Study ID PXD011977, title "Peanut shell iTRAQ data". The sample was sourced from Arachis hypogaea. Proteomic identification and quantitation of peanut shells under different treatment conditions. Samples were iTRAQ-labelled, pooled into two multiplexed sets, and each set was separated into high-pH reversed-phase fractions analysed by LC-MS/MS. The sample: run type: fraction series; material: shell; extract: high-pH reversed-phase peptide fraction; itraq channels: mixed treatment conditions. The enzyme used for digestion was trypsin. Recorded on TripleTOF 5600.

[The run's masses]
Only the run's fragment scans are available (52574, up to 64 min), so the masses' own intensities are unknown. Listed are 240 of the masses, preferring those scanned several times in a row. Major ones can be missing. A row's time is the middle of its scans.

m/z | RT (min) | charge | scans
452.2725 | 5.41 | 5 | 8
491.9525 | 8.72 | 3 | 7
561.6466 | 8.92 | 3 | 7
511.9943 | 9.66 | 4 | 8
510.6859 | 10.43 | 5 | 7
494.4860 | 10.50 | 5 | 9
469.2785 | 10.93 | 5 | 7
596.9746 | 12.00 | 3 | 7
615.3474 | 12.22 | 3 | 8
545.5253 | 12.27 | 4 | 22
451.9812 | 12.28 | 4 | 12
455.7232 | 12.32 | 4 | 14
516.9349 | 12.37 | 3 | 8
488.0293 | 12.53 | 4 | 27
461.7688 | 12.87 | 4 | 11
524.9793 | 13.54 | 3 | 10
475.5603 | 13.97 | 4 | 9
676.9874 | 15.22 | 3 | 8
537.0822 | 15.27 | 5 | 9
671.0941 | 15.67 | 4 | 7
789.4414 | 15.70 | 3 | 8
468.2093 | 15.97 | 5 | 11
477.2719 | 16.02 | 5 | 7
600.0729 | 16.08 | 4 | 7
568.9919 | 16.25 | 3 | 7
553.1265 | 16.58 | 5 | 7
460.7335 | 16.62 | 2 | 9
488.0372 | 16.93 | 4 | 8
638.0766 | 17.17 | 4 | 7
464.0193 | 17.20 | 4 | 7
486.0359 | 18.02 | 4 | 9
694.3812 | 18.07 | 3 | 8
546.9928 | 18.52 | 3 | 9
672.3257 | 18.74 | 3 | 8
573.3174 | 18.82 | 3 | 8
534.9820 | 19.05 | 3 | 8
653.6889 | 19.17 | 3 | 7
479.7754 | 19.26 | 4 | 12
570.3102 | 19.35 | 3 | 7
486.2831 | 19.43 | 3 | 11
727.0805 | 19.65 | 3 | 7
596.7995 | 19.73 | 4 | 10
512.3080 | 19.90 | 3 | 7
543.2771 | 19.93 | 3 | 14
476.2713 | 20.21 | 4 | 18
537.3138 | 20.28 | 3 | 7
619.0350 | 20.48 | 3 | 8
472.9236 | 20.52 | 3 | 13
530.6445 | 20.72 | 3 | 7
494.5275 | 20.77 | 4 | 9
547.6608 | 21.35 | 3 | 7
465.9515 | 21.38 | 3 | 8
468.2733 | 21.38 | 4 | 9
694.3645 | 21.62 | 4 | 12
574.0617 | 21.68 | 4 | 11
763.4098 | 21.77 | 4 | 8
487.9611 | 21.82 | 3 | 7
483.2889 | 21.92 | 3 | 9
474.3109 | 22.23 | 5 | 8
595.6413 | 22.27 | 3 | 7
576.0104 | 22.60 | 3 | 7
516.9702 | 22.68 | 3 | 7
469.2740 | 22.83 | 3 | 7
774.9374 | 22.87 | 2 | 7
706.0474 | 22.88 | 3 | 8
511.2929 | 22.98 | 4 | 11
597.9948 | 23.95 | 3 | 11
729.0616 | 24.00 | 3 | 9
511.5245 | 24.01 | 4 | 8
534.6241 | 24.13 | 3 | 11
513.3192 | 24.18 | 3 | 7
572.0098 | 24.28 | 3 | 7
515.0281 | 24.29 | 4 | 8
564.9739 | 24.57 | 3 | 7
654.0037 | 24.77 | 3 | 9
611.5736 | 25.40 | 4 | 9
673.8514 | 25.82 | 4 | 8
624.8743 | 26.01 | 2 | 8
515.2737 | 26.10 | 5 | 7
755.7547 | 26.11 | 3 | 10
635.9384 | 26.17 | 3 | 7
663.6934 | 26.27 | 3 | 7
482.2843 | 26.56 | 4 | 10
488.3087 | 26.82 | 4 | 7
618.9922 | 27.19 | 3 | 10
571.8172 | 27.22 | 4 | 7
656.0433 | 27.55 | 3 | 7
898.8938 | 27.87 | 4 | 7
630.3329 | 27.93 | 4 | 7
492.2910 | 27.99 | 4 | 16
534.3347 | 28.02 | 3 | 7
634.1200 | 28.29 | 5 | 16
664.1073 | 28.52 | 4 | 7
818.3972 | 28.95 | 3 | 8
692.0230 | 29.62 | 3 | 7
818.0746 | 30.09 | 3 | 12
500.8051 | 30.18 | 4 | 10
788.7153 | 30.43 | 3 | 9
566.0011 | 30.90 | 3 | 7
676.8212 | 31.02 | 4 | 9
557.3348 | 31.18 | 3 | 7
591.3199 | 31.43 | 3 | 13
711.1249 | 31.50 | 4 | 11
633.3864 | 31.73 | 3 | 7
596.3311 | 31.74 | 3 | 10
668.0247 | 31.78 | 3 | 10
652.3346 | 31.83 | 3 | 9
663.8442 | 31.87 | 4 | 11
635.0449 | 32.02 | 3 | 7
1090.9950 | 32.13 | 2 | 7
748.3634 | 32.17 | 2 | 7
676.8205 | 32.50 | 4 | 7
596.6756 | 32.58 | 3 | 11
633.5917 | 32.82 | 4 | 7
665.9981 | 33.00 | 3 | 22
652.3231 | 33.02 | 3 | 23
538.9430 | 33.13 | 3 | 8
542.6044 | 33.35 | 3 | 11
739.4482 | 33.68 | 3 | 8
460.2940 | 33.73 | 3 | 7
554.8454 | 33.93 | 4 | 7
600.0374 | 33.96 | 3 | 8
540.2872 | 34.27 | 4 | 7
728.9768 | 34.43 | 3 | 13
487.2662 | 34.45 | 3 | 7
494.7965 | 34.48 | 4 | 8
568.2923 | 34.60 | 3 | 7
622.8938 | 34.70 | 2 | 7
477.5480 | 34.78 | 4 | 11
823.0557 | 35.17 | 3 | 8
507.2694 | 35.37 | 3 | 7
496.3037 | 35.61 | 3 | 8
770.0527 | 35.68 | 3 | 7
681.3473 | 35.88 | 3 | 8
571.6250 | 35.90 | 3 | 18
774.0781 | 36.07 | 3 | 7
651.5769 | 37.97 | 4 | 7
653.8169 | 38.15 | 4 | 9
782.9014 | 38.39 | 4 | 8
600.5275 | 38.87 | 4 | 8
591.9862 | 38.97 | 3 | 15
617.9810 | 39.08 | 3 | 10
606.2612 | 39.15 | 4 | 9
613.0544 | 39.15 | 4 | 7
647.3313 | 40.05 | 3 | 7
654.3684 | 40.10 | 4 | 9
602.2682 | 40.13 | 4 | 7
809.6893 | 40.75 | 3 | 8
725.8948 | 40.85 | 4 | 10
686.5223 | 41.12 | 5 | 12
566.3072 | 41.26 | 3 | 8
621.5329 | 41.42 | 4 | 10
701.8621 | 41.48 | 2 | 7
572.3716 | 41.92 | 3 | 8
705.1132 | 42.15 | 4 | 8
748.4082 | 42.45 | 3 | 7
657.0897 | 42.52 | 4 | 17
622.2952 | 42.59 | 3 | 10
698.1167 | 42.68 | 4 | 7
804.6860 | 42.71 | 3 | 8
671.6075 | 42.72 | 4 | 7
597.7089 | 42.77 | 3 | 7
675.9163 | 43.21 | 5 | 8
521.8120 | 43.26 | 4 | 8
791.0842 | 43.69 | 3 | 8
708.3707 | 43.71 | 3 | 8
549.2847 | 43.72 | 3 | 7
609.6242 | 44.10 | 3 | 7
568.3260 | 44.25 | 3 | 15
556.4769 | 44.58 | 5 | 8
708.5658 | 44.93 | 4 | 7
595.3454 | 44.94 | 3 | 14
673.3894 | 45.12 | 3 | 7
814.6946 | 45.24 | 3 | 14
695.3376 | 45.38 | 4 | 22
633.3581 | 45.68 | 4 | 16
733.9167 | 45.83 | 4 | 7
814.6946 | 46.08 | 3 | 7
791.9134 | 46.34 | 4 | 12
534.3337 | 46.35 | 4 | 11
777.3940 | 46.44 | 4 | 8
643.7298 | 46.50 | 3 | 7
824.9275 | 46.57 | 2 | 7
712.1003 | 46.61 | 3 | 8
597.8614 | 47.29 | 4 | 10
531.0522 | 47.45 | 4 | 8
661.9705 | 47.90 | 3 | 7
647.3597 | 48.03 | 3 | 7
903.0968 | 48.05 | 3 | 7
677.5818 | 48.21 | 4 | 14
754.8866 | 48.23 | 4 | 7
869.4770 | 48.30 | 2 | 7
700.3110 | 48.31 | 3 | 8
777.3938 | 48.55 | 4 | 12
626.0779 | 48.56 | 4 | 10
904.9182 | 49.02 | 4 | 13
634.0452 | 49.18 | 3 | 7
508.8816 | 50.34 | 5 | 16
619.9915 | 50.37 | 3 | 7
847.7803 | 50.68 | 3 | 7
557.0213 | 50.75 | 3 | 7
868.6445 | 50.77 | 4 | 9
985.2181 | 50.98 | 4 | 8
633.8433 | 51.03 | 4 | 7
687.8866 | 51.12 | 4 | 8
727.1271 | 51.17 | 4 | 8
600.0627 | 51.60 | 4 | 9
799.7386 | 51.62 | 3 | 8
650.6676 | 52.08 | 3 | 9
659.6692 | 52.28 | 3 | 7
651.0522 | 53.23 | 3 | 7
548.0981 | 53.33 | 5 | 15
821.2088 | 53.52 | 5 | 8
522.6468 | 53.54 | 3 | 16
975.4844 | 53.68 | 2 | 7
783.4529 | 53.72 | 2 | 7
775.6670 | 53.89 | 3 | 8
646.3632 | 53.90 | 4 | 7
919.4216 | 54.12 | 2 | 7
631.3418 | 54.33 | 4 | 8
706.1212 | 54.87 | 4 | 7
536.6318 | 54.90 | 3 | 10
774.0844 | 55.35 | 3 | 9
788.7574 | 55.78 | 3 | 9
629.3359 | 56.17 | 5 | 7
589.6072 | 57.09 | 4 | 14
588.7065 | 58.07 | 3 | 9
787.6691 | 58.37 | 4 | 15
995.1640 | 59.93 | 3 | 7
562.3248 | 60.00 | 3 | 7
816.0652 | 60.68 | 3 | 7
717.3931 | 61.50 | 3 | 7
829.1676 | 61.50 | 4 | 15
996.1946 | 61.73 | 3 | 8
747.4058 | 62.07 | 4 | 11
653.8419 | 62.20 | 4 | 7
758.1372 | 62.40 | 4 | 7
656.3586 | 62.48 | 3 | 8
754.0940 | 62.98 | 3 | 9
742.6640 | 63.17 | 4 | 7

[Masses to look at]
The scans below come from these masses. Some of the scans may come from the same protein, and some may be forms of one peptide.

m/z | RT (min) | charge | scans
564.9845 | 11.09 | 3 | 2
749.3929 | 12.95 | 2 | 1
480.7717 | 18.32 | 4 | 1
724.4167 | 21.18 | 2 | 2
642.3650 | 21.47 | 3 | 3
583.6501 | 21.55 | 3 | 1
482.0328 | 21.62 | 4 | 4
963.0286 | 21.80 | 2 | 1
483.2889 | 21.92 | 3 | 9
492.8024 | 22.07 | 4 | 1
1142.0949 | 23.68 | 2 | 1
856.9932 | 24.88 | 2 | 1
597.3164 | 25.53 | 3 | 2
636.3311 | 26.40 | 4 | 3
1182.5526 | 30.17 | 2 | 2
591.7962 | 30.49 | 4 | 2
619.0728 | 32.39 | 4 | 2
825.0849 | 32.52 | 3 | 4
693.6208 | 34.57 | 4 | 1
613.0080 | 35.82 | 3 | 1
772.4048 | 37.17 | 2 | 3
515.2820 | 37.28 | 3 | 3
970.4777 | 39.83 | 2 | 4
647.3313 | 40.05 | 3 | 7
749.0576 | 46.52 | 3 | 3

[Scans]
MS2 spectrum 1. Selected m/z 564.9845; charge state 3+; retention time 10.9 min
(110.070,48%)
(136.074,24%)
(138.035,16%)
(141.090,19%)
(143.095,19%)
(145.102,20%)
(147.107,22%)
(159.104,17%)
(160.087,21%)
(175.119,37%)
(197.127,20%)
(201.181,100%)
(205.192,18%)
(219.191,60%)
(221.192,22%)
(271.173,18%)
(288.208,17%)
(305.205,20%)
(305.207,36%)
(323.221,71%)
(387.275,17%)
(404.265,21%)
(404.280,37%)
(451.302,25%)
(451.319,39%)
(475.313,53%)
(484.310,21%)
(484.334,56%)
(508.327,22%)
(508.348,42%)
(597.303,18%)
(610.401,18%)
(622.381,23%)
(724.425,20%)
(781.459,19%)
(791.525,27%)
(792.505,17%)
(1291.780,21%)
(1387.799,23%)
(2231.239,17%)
Plausible peptides:
- [+304.2054]-VAFTGSTDTGK[+304.2054] at M+1 - 0.99
Source protein: aldehyde dehydrogenase (NAD(+)) (Ahy_A05g022516, A0A445D0R5)
Assigned peaks: 475.313 [b2], 508.348 [y2], 451.319 [y1], 404.280 [b1], 622.381 [b3], 724.425 [y4]

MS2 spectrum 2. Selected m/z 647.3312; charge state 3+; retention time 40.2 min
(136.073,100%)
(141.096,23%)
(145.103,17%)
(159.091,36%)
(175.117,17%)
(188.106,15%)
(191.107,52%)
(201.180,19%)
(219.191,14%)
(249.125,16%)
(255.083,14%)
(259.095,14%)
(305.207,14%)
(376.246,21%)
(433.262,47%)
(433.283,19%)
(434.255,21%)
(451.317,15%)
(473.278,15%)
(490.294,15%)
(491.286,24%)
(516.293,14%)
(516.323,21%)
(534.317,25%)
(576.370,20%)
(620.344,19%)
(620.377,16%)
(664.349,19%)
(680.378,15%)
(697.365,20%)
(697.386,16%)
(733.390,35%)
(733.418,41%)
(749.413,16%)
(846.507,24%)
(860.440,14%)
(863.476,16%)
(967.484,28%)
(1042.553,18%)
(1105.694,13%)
Plausible peptides:
- [+304.2054]-QTYYLSMEFLQGR - 0.99
Source protein: Alpha-1,4 glucan phosphorylase (Ahy_B01g051884, A0A445AN05)
Assigned peaks: 136.073 [immonium Y], 433.262 [b1], 967.484 [y8], 534.317 [b2], 620.344 [y5], 1042.553 [b6-18], 175.117 [y1], 697.386 [b3], 473.278 [y4], 860.440 [b4]

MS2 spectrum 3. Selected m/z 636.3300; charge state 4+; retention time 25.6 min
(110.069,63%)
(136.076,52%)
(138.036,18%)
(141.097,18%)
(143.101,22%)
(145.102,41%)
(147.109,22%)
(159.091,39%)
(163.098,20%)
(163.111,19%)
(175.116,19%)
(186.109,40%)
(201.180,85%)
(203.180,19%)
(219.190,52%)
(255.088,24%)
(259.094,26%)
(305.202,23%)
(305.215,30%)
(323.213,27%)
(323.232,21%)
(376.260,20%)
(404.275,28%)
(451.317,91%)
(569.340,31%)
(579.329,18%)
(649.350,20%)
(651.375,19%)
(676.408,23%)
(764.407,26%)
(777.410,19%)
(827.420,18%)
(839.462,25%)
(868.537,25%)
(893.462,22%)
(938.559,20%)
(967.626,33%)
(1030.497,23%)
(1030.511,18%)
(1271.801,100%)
Plausible peptides: no reliable match

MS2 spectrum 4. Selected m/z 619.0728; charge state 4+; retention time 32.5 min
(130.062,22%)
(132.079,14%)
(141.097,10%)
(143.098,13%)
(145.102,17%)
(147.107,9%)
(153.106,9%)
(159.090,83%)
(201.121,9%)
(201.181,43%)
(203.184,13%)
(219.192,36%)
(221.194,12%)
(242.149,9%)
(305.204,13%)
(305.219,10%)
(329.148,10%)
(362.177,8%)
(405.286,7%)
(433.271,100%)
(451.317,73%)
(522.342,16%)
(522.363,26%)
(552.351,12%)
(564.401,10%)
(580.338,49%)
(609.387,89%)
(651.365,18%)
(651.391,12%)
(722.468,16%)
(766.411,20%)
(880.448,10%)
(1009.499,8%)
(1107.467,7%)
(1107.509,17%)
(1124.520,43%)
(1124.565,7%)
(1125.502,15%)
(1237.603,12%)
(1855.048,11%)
Plausible peptides:
- [+304.2054]-QFADNEDLQAEWLSAK[+304.2054] - 0.99
Source protein: Alpha-1,4 glucan phosphorylase (Ahy_B01g051884, A0A445AN05)
Assigned peaks: 433.271 [b1], 609.387 [y3], 159.090 [immonium W], 451.317 [y1], 580.338 [b2], 1124.520 [b7], 522.363 [y2], 766.411 [b4], 651.365 [b3], 1107.509 [b7-17], 722.468 [y4], 552.351 [a2], 1237.603 [b8], 880.448 [b5], 329.148 [internal QAE], 201.121 [internal LS], 242.149 [internal LQ], 1009.499 [b6]

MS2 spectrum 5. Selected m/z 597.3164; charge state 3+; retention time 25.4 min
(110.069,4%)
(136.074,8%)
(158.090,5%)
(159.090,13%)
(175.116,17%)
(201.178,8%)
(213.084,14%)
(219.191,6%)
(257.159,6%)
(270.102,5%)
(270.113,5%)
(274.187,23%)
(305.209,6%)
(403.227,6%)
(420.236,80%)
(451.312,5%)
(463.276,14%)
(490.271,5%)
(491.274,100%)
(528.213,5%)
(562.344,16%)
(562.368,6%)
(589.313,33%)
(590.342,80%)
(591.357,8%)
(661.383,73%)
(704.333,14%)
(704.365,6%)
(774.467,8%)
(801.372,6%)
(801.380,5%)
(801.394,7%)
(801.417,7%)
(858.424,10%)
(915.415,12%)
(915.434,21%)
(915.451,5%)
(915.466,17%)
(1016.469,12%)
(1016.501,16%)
Plausible peptides:
- [+304.2054]-DAVALTGGPDWEVR - 0.99
Source protein: Peroxidase (Ahy_A10g047994, A0A445B449)
Assigned peaks: 491.274 [b2], 420.236 [b1], 590.342 [b3], 661.383 [b4], 589.313 [y4], 274.187 [y2], 915.434 [y8], 175.116 [y1], 562.344 [a3], 213.084 [internal PD], 704.333 [y5], 463.276 [a2], 159.090 [immonium W], 1016.469 [y9], 858.424 [y7], 774.467 [b5], 801.394 [y6], 403.227 [y3], 305.209 [whole tag], 257.159 [y2-17], 158.090 [y1-17]

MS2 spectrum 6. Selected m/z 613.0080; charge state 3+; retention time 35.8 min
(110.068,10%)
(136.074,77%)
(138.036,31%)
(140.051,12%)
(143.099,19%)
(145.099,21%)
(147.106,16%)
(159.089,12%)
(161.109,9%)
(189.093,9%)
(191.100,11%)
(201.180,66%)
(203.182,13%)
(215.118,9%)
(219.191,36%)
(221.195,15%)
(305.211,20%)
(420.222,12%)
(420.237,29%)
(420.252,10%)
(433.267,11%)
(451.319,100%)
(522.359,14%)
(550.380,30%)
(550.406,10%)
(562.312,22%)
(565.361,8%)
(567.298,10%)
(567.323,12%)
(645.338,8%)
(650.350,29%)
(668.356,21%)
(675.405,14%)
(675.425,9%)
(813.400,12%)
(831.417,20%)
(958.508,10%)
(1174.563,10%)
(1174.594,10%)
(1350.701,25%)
Plausible peptides:
- [+304.2054]-DFTYIDDIVK[+304.2054] - 0.99
Source protein: UDP-glucuronate 4-epimerase (Ahy_B01g055142, A0A445AVC3)
Assigned peaks: 451.319 [y1], 136.074 [immonium Y], 550.380 [y2], 420.237 [b1], 650.350 [b3-18], 668.356 [b3], 831.417 [b4], 305.211 [whole tag], 813.400 [b4-18], 1174.563 [b7], 567.298 [b2]

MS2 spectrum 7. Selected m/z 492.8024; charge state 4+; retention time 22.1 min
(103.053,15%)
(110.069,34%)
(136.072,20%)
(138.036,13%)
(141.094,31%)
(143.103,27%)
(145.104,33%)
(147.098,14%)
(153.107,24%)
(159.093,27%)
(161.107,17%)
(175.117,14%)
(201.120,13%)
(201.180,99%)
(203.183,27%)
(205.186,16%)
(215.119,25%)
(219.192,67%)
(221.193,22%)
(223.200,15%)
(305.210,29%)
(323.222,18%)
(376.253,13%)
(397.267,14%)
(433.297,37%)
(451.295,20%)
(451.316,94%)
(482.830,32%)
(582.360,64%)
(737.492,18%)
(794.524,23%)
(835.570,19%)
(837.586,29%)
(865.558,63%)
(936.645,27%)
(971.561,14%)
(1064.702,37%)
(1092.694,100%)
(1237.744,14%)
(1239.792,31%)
Plausible peptides:
- [+304.2054]-K[+304.2054]GAVQFFMK[+304.2054] - 0.99
Source protein: STI1 domain-containing protein (Ahy_A05g025844, A0A445D9P5)
Assigned peaks: 1092.694 [b5], 451.316 [y1], 582.360 [y2], 865.558 [b3], 433.297 [b3^2], 1064.702 [a5], 482.830 [b4^2], 837.586 [a3], 305.210 [whole tag], 794.524 [b2]

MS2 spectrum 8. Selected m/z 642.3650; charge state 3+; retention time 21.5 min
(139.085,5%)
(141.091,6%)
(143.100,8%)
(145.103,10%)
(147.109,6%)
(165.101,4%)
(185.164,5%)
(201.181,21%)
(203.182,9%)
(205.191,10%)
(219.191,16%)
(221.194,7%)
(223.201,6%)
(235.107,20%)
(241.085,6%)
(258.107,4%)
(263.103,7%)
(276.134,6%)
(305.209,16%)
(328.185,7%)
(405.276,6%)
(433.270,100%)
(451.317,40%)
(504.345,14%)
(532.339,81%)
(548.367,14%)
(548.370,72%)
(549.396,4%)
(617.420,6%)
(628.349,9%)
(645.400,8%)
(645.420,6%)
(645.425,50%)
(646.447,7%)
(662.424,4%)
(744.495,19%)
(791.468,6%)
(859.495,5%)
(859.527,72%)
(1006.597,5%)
Plausible peptides:
- [+304.2054]-QVLVDFQENPK[+304.2054] - 0.99
Source protein: STI1 domain-containing protein (Ahy_A05g025844, A0A445D9P5)
Assigned peaks: 433.270 [b1], 532.339 [b2], 859.527 [b5], 548.370 [y2], 645.425 [b3], 451.317 [y1], 235.107 [internal DF-28], 744.495 [b4], 504.345 [a2], 263.103 [internal DF], 328.185 [internal LVD], 617.420 [a3], 405.276 [a1], 791.468 [y4], 276.134 [internal FQ], 1006.597 [b6], 662.424 [y3], 258.107 [internal QE]

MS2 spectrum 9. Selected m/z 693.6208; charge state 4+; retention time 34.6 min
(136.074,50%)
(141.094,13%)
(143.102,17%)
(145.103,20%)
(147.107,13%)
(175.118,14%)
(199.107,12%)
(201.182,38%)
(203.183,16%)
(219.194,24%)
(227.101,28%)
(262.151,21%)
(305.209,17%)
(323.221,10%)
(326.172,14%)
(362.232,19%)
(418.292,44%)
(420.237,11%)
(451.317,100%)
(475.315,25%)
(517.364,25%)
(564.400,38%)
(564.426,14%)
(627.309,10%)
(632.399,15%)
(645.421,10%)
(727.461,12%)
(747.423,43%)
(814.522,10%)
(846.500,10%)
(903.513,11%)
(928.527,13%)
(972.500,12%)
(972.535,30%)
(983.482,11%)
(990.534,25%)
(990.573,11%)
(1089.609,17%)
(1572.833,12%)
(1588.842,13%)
Plausible peptides:
- [+304.2054]-LVN[+0.9840]DVGSVVNTDPEVNSYLK[+304.2054] - 0.99
Source protein: Alpha-1,4 glucan phosphorylase (Ahy_B01g051884, A0A445AN05)
Assigned peaks: 451.317 [y1], 136.074 [immonium Y], 418.292 [b1], 747.423 [b4], 564.400 [y2], 972.535 [b7-18], 227.101 [internal PE], 517.364 [b2], 990.534 [b7], 1089.609 [b8], 632.399 [b3], 326.172 [internal PEV], 928.527 [y5], 727.461 [y3], 199.107 [internal PE-28], 903.513 [b6], 846.500 [b5]

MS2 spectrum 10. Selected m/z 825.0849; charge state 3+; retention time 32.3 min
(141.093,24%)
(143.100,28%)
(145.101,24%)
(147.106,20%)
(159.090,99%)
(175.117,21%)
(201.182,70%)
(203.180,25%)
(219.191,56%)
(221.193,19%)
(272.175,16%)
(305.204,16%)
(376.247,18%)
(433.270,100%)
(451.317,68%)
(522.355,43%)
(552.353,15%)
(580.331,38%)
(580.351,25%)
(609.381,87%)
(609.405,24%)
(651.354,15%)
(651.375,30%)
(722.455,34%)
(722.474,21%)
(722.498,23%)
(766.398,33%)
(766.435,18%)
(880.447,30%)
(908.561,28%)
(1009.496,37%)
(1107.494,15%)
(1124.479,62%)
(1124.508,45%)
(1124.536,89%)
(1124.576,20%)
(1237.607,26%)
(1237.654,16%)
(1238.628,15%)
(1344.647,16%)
Same neutral mass as scan 4, at another charge and at about the same time. The peaks in common include that scan's b5, b6, b7, b8, y1, y2, y3 and y4.
Plausible peptides:
- [+304.2054]-QFADNEDLQAEWLSAK[+304.2054] - 0.99
Source protein: Alpha-1,4 glucan phosphorylase (Ahy_B01g051884, A0A445AN05)
Assigned peaks: 433.270 [b1], 159.090 [immonium W], 609.381 [y3], 451.317 [y1], 1124.508 [b7], 522.355 [y2], 580.331 [b2], 1009.496 [b6], 766.398 [b4], 880.447 [b5], 651.375 [b3], 908.561 [y5], 1237.607 [b8], 722.474 [y4], 1107.494 [b7-17], 552.353 [a2]

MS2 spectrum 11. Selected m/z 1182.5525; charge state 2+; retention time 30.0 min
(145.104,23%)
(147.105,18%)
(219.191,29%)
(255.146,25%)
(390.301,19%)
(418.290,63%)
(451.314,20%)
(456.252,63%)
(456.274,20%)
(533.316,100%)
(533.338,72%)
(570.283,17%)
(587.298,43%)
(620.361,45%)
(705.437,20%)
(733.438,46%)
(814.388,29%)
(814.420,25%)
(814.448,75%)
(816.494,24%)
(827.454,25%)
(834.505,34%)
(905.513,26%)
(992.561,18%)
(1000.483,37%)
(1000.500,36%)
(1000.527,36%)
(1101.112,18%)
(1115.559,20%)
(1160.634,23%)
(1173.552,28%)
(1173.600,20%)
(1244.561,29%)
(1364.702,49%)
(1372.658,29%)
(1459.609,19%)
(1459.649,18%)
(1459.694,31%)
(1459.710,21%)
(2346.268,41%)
Plausible peptides:
- [+304.2054]-LDSLTASQEDADNIMPSPR - 0.99
Source protein: Peroxidase (Ahy_A10g047994, A0A445B449)
Assigned peaks: 533.316 [b2], 456.252 [y4], 418.290 [b1], 1364.702 [b10], 733.438 [b4], 620.361 [b3], 587.298 [y5], 1000.483 [y9], 1244.561 [y11], 905.513 [b6], 814.420 [y7], 255.146 [y2-17], 1173.600 [precursor-18^2], 390.301 [a1], 992.561 [b7], 1459.649 [y13]

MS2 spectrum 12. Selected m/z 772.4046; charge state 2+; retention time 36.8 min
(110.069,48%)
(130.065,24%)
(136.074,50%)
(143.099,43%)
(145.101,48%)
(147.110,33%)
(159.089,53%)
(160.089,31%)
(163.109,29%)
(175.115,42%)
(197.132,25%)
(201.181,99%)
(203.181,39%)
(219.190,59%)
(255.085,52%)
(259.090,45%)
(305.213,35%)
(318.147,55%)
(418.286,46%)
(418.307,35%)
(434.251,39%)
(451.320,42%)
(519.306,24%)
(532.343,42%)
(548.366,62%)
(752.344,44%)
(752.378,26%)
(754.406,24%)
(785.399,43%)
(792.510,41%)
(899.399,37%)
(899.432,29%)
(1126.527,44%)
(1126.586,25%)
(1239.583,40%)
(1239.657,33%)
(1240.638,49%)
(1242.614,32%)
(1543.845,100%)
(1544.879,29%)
Plausible peptides:
- [+304.2054]-LNLFPGYMER - 0.90
Source protein: NADP-dependent oxidoreductase domain-containing protein (Ahy_B02g059389, A0A445AGM3)
Assigned peaks: 136.074 [immonium Y], 1126.527 [y9], 752.344 [y6], 532.343 [b2], 899.399 [y7], 305.213 [whole tag]

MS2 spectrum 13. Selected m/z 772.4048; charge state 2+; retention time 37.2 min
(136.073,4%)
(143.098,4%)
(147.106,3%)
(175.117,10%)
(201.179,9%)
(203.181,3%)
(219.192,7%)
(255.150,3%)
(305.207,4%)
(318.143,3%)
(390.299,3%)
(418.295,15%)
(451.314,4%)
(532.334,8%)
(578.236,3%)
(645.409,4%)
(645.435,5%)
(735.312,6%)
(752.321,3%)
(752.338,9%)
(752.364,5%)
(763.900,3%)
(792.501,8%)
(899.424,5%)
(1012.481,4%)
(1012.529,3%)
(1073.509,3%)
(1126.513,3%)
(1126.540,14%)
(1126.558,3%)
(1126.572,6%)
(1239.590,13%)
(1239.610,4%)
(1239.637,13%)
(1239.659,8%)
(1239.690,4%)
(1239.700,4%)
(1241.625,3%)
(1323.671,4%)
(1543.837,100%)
Same precursor as scan 12 and at about the same time. Shared peaks include scan 12's b2, y6 and y9.
Plausible peptides:
- [+304.2054]-LNLFPGYMER - 0.99
Source protein: NADP-dependent oxidoreductase domain-containing protein (Ahy_B02g059389, A0A445AGM3)
Assigned peaks: 418.295 [b1], 1126.540 [y9], 175.117 [y1], 752.338 [y6], 532.334 [b2], 792.501 [b4], 735.312 [y6-17], 645.435 [b3], 899.424 [y7], 136.073 [immonium Y], 1012.481 [y8], 763.900 [precursor-17^2], 318.143 [internal PGY], 390.299 [a1]

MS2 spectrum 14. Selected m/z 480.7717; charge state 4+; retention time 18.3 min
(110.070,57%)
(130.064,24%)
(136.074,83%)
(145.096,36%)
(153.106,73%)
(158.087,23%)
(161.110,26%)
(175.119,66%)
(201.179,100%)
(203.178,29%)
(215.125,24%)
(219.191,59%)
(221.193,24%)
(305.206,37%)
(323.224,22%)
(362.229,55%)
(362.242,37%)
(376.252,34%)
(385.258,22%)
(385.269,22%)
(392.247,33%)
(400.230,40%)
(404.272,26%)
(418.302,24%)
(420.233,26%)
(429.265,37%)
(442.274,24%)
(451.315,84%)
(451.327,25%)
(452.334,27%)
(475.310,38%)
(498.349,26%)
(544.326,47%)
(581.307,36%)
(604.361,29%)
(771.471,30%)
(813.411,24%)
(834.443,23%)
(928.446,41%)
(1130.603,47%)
Plausible peptides:
- [+304.2054]-REPAVASDYELPLR - 0.90
Source protein: Nucleobase-ascorbate transporter (Ahy_B03g068623, A0A445AAF0)
Assigned peaks: 136.074 [immonium Y], 175.119 [y1], 1130.603 [b8], 429.265 [b5^2], 498.349 [y4], 385.258 [y3]

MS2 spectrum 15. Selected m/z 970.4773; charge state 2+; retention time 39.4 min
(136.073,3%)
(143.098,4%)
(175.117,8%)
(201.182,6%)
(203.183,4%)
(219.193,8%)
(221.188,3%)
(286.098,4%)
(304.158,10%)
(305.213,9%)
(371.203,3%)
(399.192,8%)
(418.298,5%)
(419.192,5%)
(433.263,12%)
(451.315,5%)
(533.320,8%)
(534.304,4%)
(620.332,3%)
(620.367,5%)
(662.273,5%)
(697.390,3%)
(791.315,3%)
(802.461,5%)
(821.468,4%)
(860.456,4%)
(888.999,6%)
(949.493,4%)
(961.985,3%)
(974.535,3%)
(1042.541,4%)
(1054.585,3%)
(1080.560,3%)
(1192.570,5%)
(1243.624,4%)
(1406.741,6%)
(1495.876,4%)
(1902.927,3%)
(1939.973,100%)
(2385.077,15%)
Same neutral mass as scan 2, at another charge. The peaks in common include scan 2's b3, b4 and y1.
Plausible peptides:
- [+304.2054]-QTYYLSMEFLQGR - 0.90
Source protein: Alpha-1,4 glucan phosphorylase (Ahy_B01g051884, A0A445AN05)
Assigned peaks: 305.213 [whole tag], 175.117 [y1], 620.367 [y5], 860.456 [b4], 1243.624 [y10], 1042.541 [b6-18], 1080.560 [y9], 697.390 [b3], 136.073 [immonium Y], 961.985 [precursor-17^2]

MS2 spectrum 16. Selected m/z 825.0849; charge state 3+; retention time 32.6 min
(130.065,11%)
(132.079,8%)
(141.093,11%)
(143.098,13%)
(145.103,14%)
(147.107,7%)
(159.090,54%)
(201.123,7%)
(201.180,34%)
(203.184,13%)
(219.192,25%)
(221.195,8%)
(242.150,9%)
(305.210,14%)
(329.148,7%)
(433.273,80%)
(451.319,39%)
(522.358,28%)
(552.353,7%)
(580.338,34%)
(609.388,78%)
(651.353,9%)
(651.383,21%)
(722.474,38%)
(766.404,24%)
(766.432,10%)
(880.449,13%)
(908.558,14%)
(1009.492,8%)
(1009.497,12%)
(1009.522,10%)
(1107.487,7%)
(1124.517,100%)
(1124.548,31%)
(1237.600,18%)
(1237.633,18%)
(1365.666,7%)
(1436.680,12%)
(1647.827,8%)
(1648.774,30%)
Same precursor as scan 10 and at about the same time. Recurring here: scan 10's b6, b7, b8, y1, y2, y3, y4 and y5.
Plausible peptides:
- [+304.2054]-QFADNEDLQAEWLSAK[+304.2054] - 0.99
Source protein: Alpha-1,4 glucan phosphorylase (Ahy_B01g051884, A0A445AN05)
Assigned peaks: 1124.517 [b7], 433.273 [b1], 609.388 [y3], 159.090 [immonium W], 451.319 [y1], 722.474 [y4], 580.338 [b2], 522.358 [y2], 766.404 [b4], 651.383 [b3], 1237.600 [b8], 908.558 [y5], 880.449 [b5], 1436.680 [b10], 242.150 [internal LQ], 1009.492 [b6], 329.148 [internal QAE], 1365.666 [b9], 552.353 [a2], 1107.487 [b7-17], 201.123 [internal LS]

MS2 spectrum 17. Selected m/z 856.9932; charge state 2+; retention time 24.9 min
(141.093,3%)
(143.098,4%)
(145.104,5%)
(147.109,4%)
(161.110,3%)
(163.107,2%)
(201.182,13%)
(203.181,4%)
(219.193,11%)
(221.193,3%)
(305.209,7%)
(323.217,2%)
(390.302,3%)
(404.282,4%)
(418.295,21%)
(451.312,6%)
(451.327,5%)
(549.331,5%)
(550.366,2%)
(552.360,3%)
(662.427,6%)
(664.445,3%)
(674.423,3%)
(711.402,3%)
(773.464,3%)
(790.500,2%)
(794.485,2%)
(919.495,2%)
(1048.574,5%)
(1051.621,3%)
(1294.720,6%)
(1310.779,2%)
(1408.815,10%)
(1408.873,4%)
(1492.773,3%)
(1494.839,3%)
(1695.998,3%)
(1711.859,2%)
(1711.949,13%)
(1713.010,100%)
Plausible peptides:
- [+304.2054]-IMIQEELTK[+304.2054] - 0.99
Source protein: DEK-C domain-containing protein (Ahy_B01g052075, A0A445ANN6)
Assigned peaks: 418.295 [b1], 305.209 [whole tag], 451.312 [y1], 662.427 [b3], 549.331 [b2], 1048.574 [b6], 552.360 [y2], 390.302 [a1], 773.464 [b4-17], 919.495 [b5], 794.485 [y4]

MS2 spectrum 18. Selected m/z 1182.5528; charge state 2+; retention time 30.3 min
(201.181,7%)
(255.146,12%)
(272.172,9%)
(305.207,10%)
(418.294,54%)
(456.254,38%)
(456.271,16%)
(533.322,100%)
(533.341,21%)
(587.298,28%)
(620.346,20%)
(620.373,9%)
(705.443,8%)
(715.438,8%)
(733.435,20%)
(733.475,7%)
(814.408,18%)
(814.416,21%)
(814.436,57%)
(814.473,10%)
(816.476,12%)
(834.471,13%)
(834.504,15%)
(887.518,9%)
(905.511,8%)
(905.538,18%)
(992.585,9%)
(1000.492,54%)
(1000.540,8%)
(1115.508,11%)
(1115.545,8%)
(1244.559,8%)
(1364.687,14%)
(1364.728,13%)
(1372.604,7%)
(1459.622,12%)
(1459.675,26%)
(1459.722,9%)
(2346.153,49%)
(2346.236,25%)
The same precursor as scan 11 and at about the same time. Shared peaks include that scan's b6, b10, y4, y5, y7, y9, y11 and y13.
Plausible peptides:
- [+304.2054]-LDSLTASQEDADNIMPSPR - 0.99
Source protein: Peroxidase (Ahy_A10g047994, A0A445B449)
Assigned peaks: 533.322 [b2], 1000.492 [y9], 418.294 [b1], 456.254 [y4], 587.298 [y5], 814.416 [y7], 733.435 [b4], 620.346 [b3], 1364.687 [b10], 834.471 [b5], 1459.622 [y13], 255.146 [y2-17], 816.476 [b5-18], 1115.508 [y10], 272.172 [y2], 887.518 [b6-18], 715.438 [b4-18], 1244.559 [y11], 705.443 [a4], 905.511 [b6], 1372.604 [y12]

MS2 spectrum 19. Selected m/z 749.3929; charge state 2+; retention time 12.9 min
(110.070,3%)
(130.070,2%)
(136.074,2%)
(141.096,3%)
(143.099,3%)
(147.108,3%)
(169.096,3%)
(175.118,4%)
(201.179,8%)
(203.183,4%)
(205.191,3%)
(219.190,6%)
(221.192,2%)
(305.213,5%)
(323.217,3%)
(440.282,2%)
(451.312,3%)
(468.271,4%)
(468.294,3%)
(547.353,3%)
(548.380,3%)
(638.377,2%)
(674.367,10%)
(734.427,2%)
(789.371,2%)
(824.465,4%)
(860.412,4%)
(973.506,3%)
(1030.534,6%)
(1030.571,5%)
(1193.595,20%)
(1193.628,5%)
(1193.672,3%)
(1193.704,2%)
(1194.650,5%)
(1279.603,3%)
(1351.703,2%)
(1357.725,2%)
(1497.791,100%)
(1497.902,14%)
Plausible peptides:
- [+304.2054]-YGLADAQAAASR - 0.99
Source protein: STI1 domain-containing protein (Ahy_A05g025844, A0A445D9P5)
Assigned peaks: 1497.791 [precursor], 674.367 [y7], 1030.534 [y11], 305.213 [whole tag], 468.271 [b1], 175.118 [y1], 860.412 [y9], 973.506 [y10], 440.282 [a1], 136.074 [immonium Y], 638.377 [b3], 789.371 [y8]

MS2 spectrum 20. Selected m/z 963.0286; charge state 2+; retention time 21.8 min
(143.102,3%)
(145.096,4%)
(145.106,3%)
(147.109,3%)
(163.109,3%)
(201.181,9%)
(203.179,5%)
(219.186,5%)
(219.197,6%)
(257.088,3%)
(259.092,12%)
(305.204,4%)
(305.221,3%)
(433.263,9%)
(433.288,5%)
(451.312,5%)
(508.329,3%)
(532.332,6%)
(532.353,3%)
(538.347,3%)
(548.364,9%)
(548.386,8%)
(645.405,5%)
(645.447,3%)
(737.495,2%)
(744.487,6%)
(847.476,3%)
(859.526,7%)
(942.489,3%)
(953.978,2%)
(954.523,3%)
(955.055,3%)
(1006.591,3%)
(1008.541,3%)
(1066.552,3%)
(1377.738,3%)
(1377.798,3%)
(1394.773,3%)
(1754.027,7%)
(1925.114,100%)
The same neutral mass as scan 8, at another charge and at about the same time. Recurring here: that scan's b1, b2, b4, b5, b6, y1 and y2.
Plausible peptides:
- [+304.2054]-QVLVDFQENPK[+304.2054] - 0.99
Source protein: STI1 domain-containing protein (Ahy_A05g025844, A0A445D9P5)
Assigned peaks: 548.364 [y2], 433.263 [b1], 859.526 [b5], 532.332 [b2], 744.487 [b4], 451.312 [y1], 645.405 [b3], 954.523 [precursor-17^2], 1377.738 [b9], 1006.591 [b6]

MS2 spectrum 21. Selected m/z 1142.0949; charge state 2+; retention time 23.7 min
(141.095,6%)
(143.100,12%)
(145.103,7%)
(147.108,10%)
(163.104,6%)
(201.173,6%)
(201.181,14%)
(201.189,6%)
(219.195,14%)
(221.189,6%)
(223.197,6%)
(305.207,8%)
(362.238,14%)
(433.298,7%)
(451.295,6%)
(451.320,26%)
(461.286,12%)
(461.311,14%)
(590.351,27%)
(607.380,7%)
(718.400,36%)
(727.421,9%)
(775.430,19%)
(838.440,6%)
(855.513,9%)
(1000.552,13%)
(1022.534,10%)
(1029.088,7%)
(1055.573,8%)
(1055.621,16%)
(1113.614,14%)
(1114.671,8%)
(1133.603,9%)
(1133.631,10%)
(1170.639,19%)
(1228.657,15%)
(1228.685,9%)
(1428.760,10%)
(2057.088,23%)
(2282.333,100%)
Plausible peptides:
- [+304.2054]-GVEQGPQIDSLQFEK[+304.2054] - 0.99
Source protein: aldehyde dehydrogenase (NAD(+)) (Ahy_A05g022516, A0A445D0R5)
Assigned peaks: 718.400 [b4], 590.351 [b3], 451.320 [y1], 775.430 [b5], 1170.639 [y7], 1055.621 [y6], 1228.657 [b9], 362.238 [b1], 1113.614 [b8], 461.311 [b2], 1000.552 [b7], 1428.760 [b11], 1133.603 [precursor-17^2], 727.421 [y3], 838.440 [y12-18^2]

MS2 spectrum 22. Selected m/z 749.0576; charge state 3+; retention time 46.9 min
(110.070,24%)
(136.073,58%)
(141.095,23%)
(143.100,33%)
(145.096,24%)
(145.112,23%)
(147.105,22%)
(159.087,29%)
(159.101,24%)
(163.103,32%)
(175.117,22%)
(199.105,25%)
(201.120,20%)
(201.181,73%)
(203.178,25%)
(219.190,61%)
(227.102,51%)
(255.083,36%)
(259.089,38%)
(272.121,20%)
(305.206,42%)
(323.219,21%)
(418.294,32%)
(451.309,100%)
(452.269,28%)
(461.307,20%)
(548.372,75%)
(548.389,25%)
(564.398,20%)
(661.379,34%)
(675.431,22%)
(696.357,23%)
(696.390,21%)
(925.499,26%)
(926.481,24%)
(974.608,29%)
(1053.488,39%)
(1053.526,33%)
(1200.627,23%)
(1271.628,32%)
Plausible peptides:
- [+304.2054]-FEDLDEFAPELSPK[+304.2054] - 0.90
Source protein: DNA replication licensing factor MCM5 (Ahy_A01g001332, A0A445EN43)
Assigned peaks: 451.309 [y1], 548.372 [y2], 1053.488 [b6], 661.379 [y9^2], 1271.628 [b8], 696.357 [b3]

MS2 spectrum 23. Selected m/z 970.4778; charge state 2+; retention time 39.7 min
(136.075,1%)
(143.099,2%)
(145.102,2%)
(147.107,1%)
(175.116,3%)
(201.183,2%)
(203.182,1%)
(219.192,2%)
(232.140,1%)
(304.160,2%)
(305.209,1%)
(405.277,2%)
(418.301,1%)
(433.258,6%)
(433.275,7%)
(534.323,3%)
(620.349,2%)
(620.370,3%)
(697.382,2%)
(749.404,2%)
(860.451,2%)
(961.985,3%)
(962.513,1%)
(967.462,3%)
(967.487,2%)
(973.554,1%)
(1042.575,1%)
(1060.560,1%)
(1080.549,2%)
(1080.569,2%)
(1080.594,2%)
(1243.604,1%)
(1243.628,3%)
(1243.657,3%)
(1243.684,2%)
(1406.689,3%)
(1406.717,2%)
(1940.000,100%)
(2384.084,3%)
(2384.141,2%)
The same precursor as scan 15 and at about the same time. Recurring here: that scan's b3, b4, y1, y9 and y10.
Plausible peptides:
- [+304.2054]-QTYYLSMEFLQGR - 0.99
Source protein: Alpha-1,4 glucan phosphorylase (Ahy_B01g051884, A0A445AN05)
Assigned peaks: 433.275 [b1], 967.462 [y8], 534.323 [b2], 175.116 [y1], 1406.689 [y11], 961.985 [precursor-17^2], 697.382 [b3], 620.349 [y5], 1080.549 [y9], 860.451 [b4], 749.404 [y6], 405.277 [a1], 136.075 [immonium Y], 1243.604 [y10], 1060.560 [b6], 232.140 [y2]

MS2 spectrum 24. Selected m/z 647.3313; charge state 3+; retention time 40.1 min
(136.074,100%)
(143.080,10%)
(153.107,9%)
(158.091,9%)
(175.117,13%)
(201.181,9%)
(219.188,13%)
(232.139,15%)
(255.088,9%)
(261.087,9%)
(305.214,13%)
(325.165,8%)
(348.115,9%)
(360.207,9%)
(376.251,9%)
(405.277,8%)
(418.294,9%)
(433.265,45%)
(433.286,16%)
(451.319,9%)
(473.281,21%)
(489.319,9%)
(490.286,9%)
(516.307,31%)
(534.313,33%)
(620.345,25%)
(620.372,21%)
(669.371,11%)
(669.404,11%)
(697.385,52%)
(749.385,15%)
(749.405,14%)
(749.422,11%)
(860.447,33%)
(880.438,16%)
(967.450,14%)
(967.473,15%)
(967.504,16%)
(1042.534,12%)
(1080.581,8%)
Same precursor as scan 2 and at about the same time. Recurring here: scan 2's b1, b2, b3, b4, y1, y4, y5 and y8.
Plausible peptides:
- [+304.2054]-QTYYLSMEFLQGR - 0.99
Source protein: Alpha-1,4 glucan phosphorylase (Ahy_B01g051884, A0A445AN05)
Assigned peaks: 136.074 [immonium Y], 697.385 [b3], 433.265 [b1], 534.313 [b2], 860.447 [b4], 516.307 [b2-18], 620.345 [y5], 473.281 [y4], 880.438 [y7], 967.473 [y8], 232.139 [y2], 749.385 [y6], 175.117 [y1], 1042.534 [b6-18], 669.371 [a3], 261.087 [internal ME], 158.091 [y1-17], 405.277 [a1]

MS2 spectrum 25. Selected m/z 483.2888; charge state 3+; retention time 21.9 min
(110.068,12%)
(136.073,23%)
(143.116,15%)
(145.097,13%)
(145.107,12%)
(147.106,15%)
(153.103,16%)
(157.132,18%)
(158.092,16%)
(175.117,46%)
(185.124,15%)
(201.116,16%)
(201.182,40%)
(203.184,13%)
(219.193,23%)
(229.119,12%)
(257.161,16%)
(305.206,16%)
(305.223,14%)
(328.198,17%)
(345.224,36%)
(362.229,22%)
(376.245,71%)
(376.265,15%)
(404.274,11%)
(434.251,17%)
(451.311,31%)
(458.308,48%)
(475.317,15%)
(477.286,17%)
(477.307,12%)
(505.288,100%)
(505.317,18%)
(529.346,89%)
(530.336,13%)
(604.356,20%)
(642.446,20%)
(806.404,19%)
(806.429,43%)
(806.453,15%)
Plausible peptides:
- [+304.2054]-AEVSDIAIAVR - 0.99
Source protein: Pyruvate kinase (DS421_19g676130, A0A6B9VHT6)
Assigned peaks: 505.288 [b2], 529.346 [y5], 376.245 [b1], 458.308 [y4], 175.117 [y1], 806.429 [b5], 345.224 [y3], 604.356 [b3], 328.198 [y3-17], 477.286 [precursor-18^3], 158.092 [y1-17], 257.161 [y2-17], 229.119 [internal EV]

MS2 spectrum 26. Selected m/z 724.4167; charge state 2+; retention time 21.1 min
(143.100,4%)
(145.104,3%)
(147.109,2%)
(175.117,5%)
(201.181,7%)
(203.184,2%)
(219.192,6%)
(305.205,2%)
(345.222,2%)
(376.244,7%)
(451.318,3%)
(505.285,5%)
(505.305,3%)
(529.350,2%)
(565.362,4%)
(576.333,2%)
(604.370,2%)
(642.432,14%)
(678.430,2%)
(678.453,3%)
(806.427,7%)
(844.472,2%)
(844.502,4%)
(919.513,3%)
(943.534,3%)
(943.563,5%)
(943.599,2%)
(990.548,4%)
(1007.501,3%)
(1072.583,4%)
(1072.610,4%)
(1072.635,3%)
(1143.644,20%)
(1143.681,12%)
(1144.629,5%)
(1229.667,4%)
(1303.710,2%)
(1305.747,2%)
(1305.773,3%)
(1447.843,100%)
The same neutral mass as scan 25, in a different charge state. The peaks in common include scan 25's b1, b3, b5, y1, y3 and y5.
Plausible peptides:
- [+304.2054]-AEVSDIAIAVR - 0.99
Source protein: Pyruvate kinase (DS421_19g676130, A0A6B9VHT6)
Assigned peaks: 1447.843 [precursor], 642.432 [y6], 376.244 [b1], 806.427 [b5], 175.117 [y1], 943.563 [y9], 1072.610 [y10], 990.548 [b7], 844.502 [y8], 505.305 [b2], 919.513 [b6], 529.350 [y5], 604.370 [b3], 345.222 [y3]

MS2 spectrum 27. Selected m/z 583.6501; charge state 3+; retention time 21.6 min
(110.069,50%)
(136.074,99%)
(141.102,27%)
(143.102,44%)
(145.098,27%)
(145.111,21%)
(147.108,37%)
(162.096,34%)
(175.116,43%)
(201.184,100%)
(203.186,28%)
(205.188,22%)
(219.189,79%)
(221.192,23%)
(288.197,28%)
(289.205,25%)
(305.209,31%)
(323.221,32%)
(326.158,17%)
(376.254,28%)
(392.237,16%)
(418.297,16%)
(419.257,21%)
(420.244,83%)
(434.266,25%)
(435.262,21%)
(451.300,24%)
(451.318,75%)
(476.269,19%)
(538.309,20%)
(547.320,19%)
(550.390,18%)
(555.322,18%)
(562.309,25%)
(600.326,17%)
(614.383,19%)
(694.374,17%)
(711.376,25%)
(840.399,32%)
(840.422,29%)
Plausible peptides: no confident match

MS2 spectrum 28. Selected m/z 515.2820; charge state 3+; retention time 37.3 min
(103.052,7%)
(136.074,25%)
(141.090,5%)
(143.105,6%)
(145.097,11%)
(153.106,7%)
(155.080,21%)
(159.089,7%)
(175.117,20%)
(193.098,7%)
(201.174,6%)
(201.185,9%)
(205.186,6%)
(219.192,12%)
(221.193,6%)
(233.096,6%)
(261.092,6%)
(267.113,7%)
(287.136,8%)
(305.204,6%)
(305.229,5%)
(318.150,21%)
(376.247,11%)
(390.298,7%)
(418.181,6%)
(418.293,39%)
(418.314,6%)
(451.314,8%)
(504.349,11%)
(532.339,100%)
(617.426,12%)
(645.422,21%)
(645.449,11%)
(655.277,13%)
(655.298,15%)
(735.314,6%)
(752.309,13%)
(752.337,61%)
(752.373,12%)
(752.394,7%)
The same neutral mass as scan 13, in a different charge state and at about the same time. Recurring here: that scan's b1, b2, b3, y1 and y6.
Plausible peptides:
- [+304.2054]-LNLFPGYMER - 0.99
Source protein: NADP-dependent oxidoreductase domain-containing protein (Ahy_B02g059389, A0A445AGM3)
Assigned peaks: 532.339 [b2], 752.337 [y6], 418.293 [b1], 136.074 [immonium Y], 155.080 [internal PG], 645.422 [b3], 175.117 [y1], 655.277 [y5], 617.426 [a3], 504.349 [a2], 287.136 [y2-17], 390.298 [a1], 418.181 [y3-17], 735.314 [y6-17]

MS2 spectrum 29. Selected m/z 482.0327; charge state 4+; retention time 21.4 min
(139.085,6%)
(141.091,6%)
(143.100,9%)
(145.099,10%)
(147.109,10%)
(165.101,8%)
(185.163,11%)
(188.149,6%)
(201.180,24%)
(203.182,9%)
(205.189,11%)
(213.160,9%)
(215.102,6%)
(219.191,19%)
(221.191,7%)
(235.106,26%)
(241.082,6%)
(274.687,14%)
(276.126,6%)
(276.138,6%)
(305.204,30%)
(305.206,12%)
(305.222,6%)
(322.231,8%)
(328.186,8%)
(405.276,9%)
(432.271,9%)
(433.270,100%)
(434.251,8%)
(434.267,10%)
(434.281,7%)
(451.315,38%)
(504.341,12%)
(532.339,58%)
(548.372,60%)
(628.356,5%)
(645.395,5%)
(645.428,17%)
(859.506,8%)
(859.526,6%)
Same neutral mass as scan 8, at another charge and at about the same time. Recurring here: scan 8's b1, b2, b3, b5, y1 and y2.
Plausible peptides:
- [+304.2054]-QVLVDFQENPK[+304.2054] - 0.99
Source protein: STI1 domain-containing protein (Ahy_A05g025844, A0A445D9P5)
Assigned peaks: 433.270 [b1], 548.372 [y2], 532.339 [b2], 451.315 [y1], 645.428 [b3], 274.687 [y2^2], 504.341 [a2], 185.163 [internal VL-28], 405.276 [a1], 213.160 [internal VL], 328.186 [internal LVD], 859.526 [b5], 215.102 [internal VD], 645.395 [y3-17]

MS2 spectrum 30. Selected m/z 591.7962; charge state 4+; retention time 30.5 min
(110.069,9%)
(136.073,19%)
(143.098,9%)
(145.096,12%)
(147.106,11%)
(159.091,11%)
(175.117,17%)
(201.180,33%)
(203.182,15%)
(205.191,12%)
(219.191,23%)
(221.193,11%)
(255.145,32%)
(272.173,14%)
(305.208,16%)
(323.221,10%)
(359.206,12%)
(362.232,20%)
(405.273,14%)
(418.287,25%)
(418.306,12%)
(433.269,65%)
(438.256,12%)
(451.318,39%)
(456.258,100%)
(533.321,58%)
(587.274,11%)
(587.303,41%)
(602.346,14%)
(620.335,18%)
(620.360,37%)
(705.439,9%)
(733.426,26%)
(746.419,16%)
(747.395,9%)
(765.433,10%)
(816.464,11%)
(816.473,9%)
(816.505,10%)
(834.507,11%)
The same neutral mass as scan 18, in a different charge state and at about the same time. The peaks in common include scan 18's b2, b3, b4, y2, y4 and y5.
Plausible peptides:
- [+304.2054]-LDSLTASQEDADNIMPSPR - 0.90
Source protein: Peroxidase (Ahy_A10g047994, A0A445B449)
Assigned peaks: 456.258 [y4], 533.321 [b2], 587.303 [y5], 620.360 [b3], 255.145 [y2-17], 733.426 [b4], 175.117 [y1], 602.346 [b3-18], 272.173 [y2], 359.206 [y3], 816.473 [b5-18]

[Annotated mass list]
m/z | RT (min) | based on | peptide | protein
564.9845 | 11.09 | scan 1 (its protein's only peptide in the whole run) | [+304.2054]-VAFTGSTDTGK[+304.2054] at M+1 | aldehyde dehydrogenase (NAD(+)) (A0A445D0R5) (rests on one peptide)
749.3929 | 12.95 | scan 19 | [+304.2054]-YGLADAQAAASR | STI1 domain-containing protein (A0A445D9P5)
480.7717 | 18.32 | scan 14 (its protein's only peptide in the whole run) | [+304.2054]-REPAVASDYELPLR | Nucleobase-ascorbate transporter (A0A445AAF0) (rests on one peptide)
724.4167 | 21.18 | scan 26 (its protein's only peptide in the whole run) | [+304.2054]-AEVSDIAIAVR | Pyruvate kinase (A0A6B9VHT6) (rests on one peptide)
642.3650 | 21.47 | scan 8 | [+304.2054]-QVLVDFQENPK[+304.2054] | STI1 domain-containing protein (A0A445D9P5)
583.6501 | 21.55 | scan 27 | unknown | -
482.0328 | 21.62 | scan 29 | [+304.2054]-QVLVDFQENPK[+304.2054] | STI1 domain-containing protein (A0A445D9P5)
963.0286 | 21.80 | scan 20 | [+304.2054]-QVLVDFQENPK[+304.2054] | STI1 domain-containing protein (A0A445D9P5)
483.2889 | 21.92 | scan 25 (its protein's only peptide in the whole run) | [+304.2054]-AEVSDIAIAVR | Pyruvate kinase (A0A6B9VHT6) (rests on one peptide)
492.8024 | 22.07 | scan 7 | [+304.2054]-K[+304.2054]GAVQFFMK[+304.2054] | STI1 domain-containing protein (A0A445D9P5)
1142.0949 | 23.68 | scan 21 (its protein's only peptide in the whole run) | [+304.2054]-GVEQGPQIDSLQFEK[+304.2054] | aldehyde dehydrogenase (NAD(+)) (A0A445D0R5) (rests on one peptide)
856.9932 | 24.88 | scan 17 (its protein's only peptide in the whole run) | [+304.2054]-IMIQEELTK[+304.2054] | DEK-C domain-containing protein (A0A445ANN6) (rests on one peptide)
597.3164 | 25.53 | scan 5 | [+304.2054]-DAVALTGGPDWEVR | Peroxidase (A0A445B449)
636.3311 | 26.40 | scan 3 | unknown | -
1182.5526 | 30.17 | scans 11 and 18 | [+304.2054]-LDSLTASQEDADNIMPSPR | Peroxidase (A0A445B449)
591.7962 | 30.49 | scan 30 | [+304.2054]-LDSLTASQEDADNIMPSPR | Peroxidase (A0A445B449)
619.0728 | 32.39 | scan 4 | [+304.2054]-QFADNEDLQAEWLSAK[+304.2054] | Alpha-1,4 glucan phosphorylase (A0A445AN05)
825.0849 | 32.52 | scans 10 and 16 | [+304.2054]-QFADNEDLQAEWLSAK[+304.2054] | Alpha-1,4 glucan phosphorylase (A0A445AN05)
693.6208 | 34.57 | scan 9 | [+304.2054]-LVN[+0.9840]DVGSVVNTDPEVNSYLK[+304.2054] | Alpha-1,4 glucan phosphorylase (A0A445AN05)
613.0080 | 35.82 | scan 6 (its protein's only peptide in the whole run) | [+304.2054]-DFTYIDDIVK[+304.2054] | UDP-glucuronate 4-epimerase (A0A445AVC3) (rests on one peptide)
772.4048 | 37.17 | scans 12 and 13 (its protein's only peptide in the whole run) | [+304.2054]-LNLFPGYMER | NADP-dependent oxidoreductase domain-containing protein (A0A445AGM3) (rests on one peptide)
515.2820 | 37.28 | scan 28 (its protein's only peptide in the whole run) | [+304.2054]-LNLFPGYMER | NADP-dependent oxidoreductase domain-containing protein (A0A445AGM3) (rests on one peptide)
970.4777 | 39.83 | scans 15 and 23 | [+304.2054]-QTYYLSMEFLQGR | Alpha-1,4 glucan phosphorylase (A0A445AN05)
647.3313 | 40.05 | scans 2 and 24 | [+304.2054]-QTYYLSMEFLQGR | Alpha-1,4 glucan phosphorylase (A0A445AN05)
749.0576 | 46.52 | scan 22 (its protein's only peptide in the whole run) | [+304.2054]-FEDLDEFAPELSPK[+304.2054] | DNA replication licensing factor MCM5 (A0A445EN43) (rests on one peptide)

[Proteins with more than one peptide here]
- Scans 1 and 21: 2 peptides of aldehyde dehydrogenase (NAD(+)) (Ahy_A05g022516, A0A445D0R5). These scans cover residues 274-284 and 371-385 of its 542 residues.
- Scans 2, 4, 9, 10, 15, 16, 23 and 24: 3 peptides of Alpha-1,4 glucan phosphorylase (Ahy_B01g051884, A0A445AN05). These scans cover residues 93-105, 536-551 and 638-657 of its 850 residues.
- Scans 5, 11, 18 and 30: 2 peptides of Peroxidase (Ahy_A10g047994, A0A445B449). These scans cover residues 132-145 and 149-167 of its 344 residues.
- Scans 7, 8, 19, 20 and 29: 3 peptides of STI1 domain-containing protein (Ahy_A05g025844, A0A445D9P5). These scans cover residues 108-119, 469-477 and 553-563 of its 590 residues.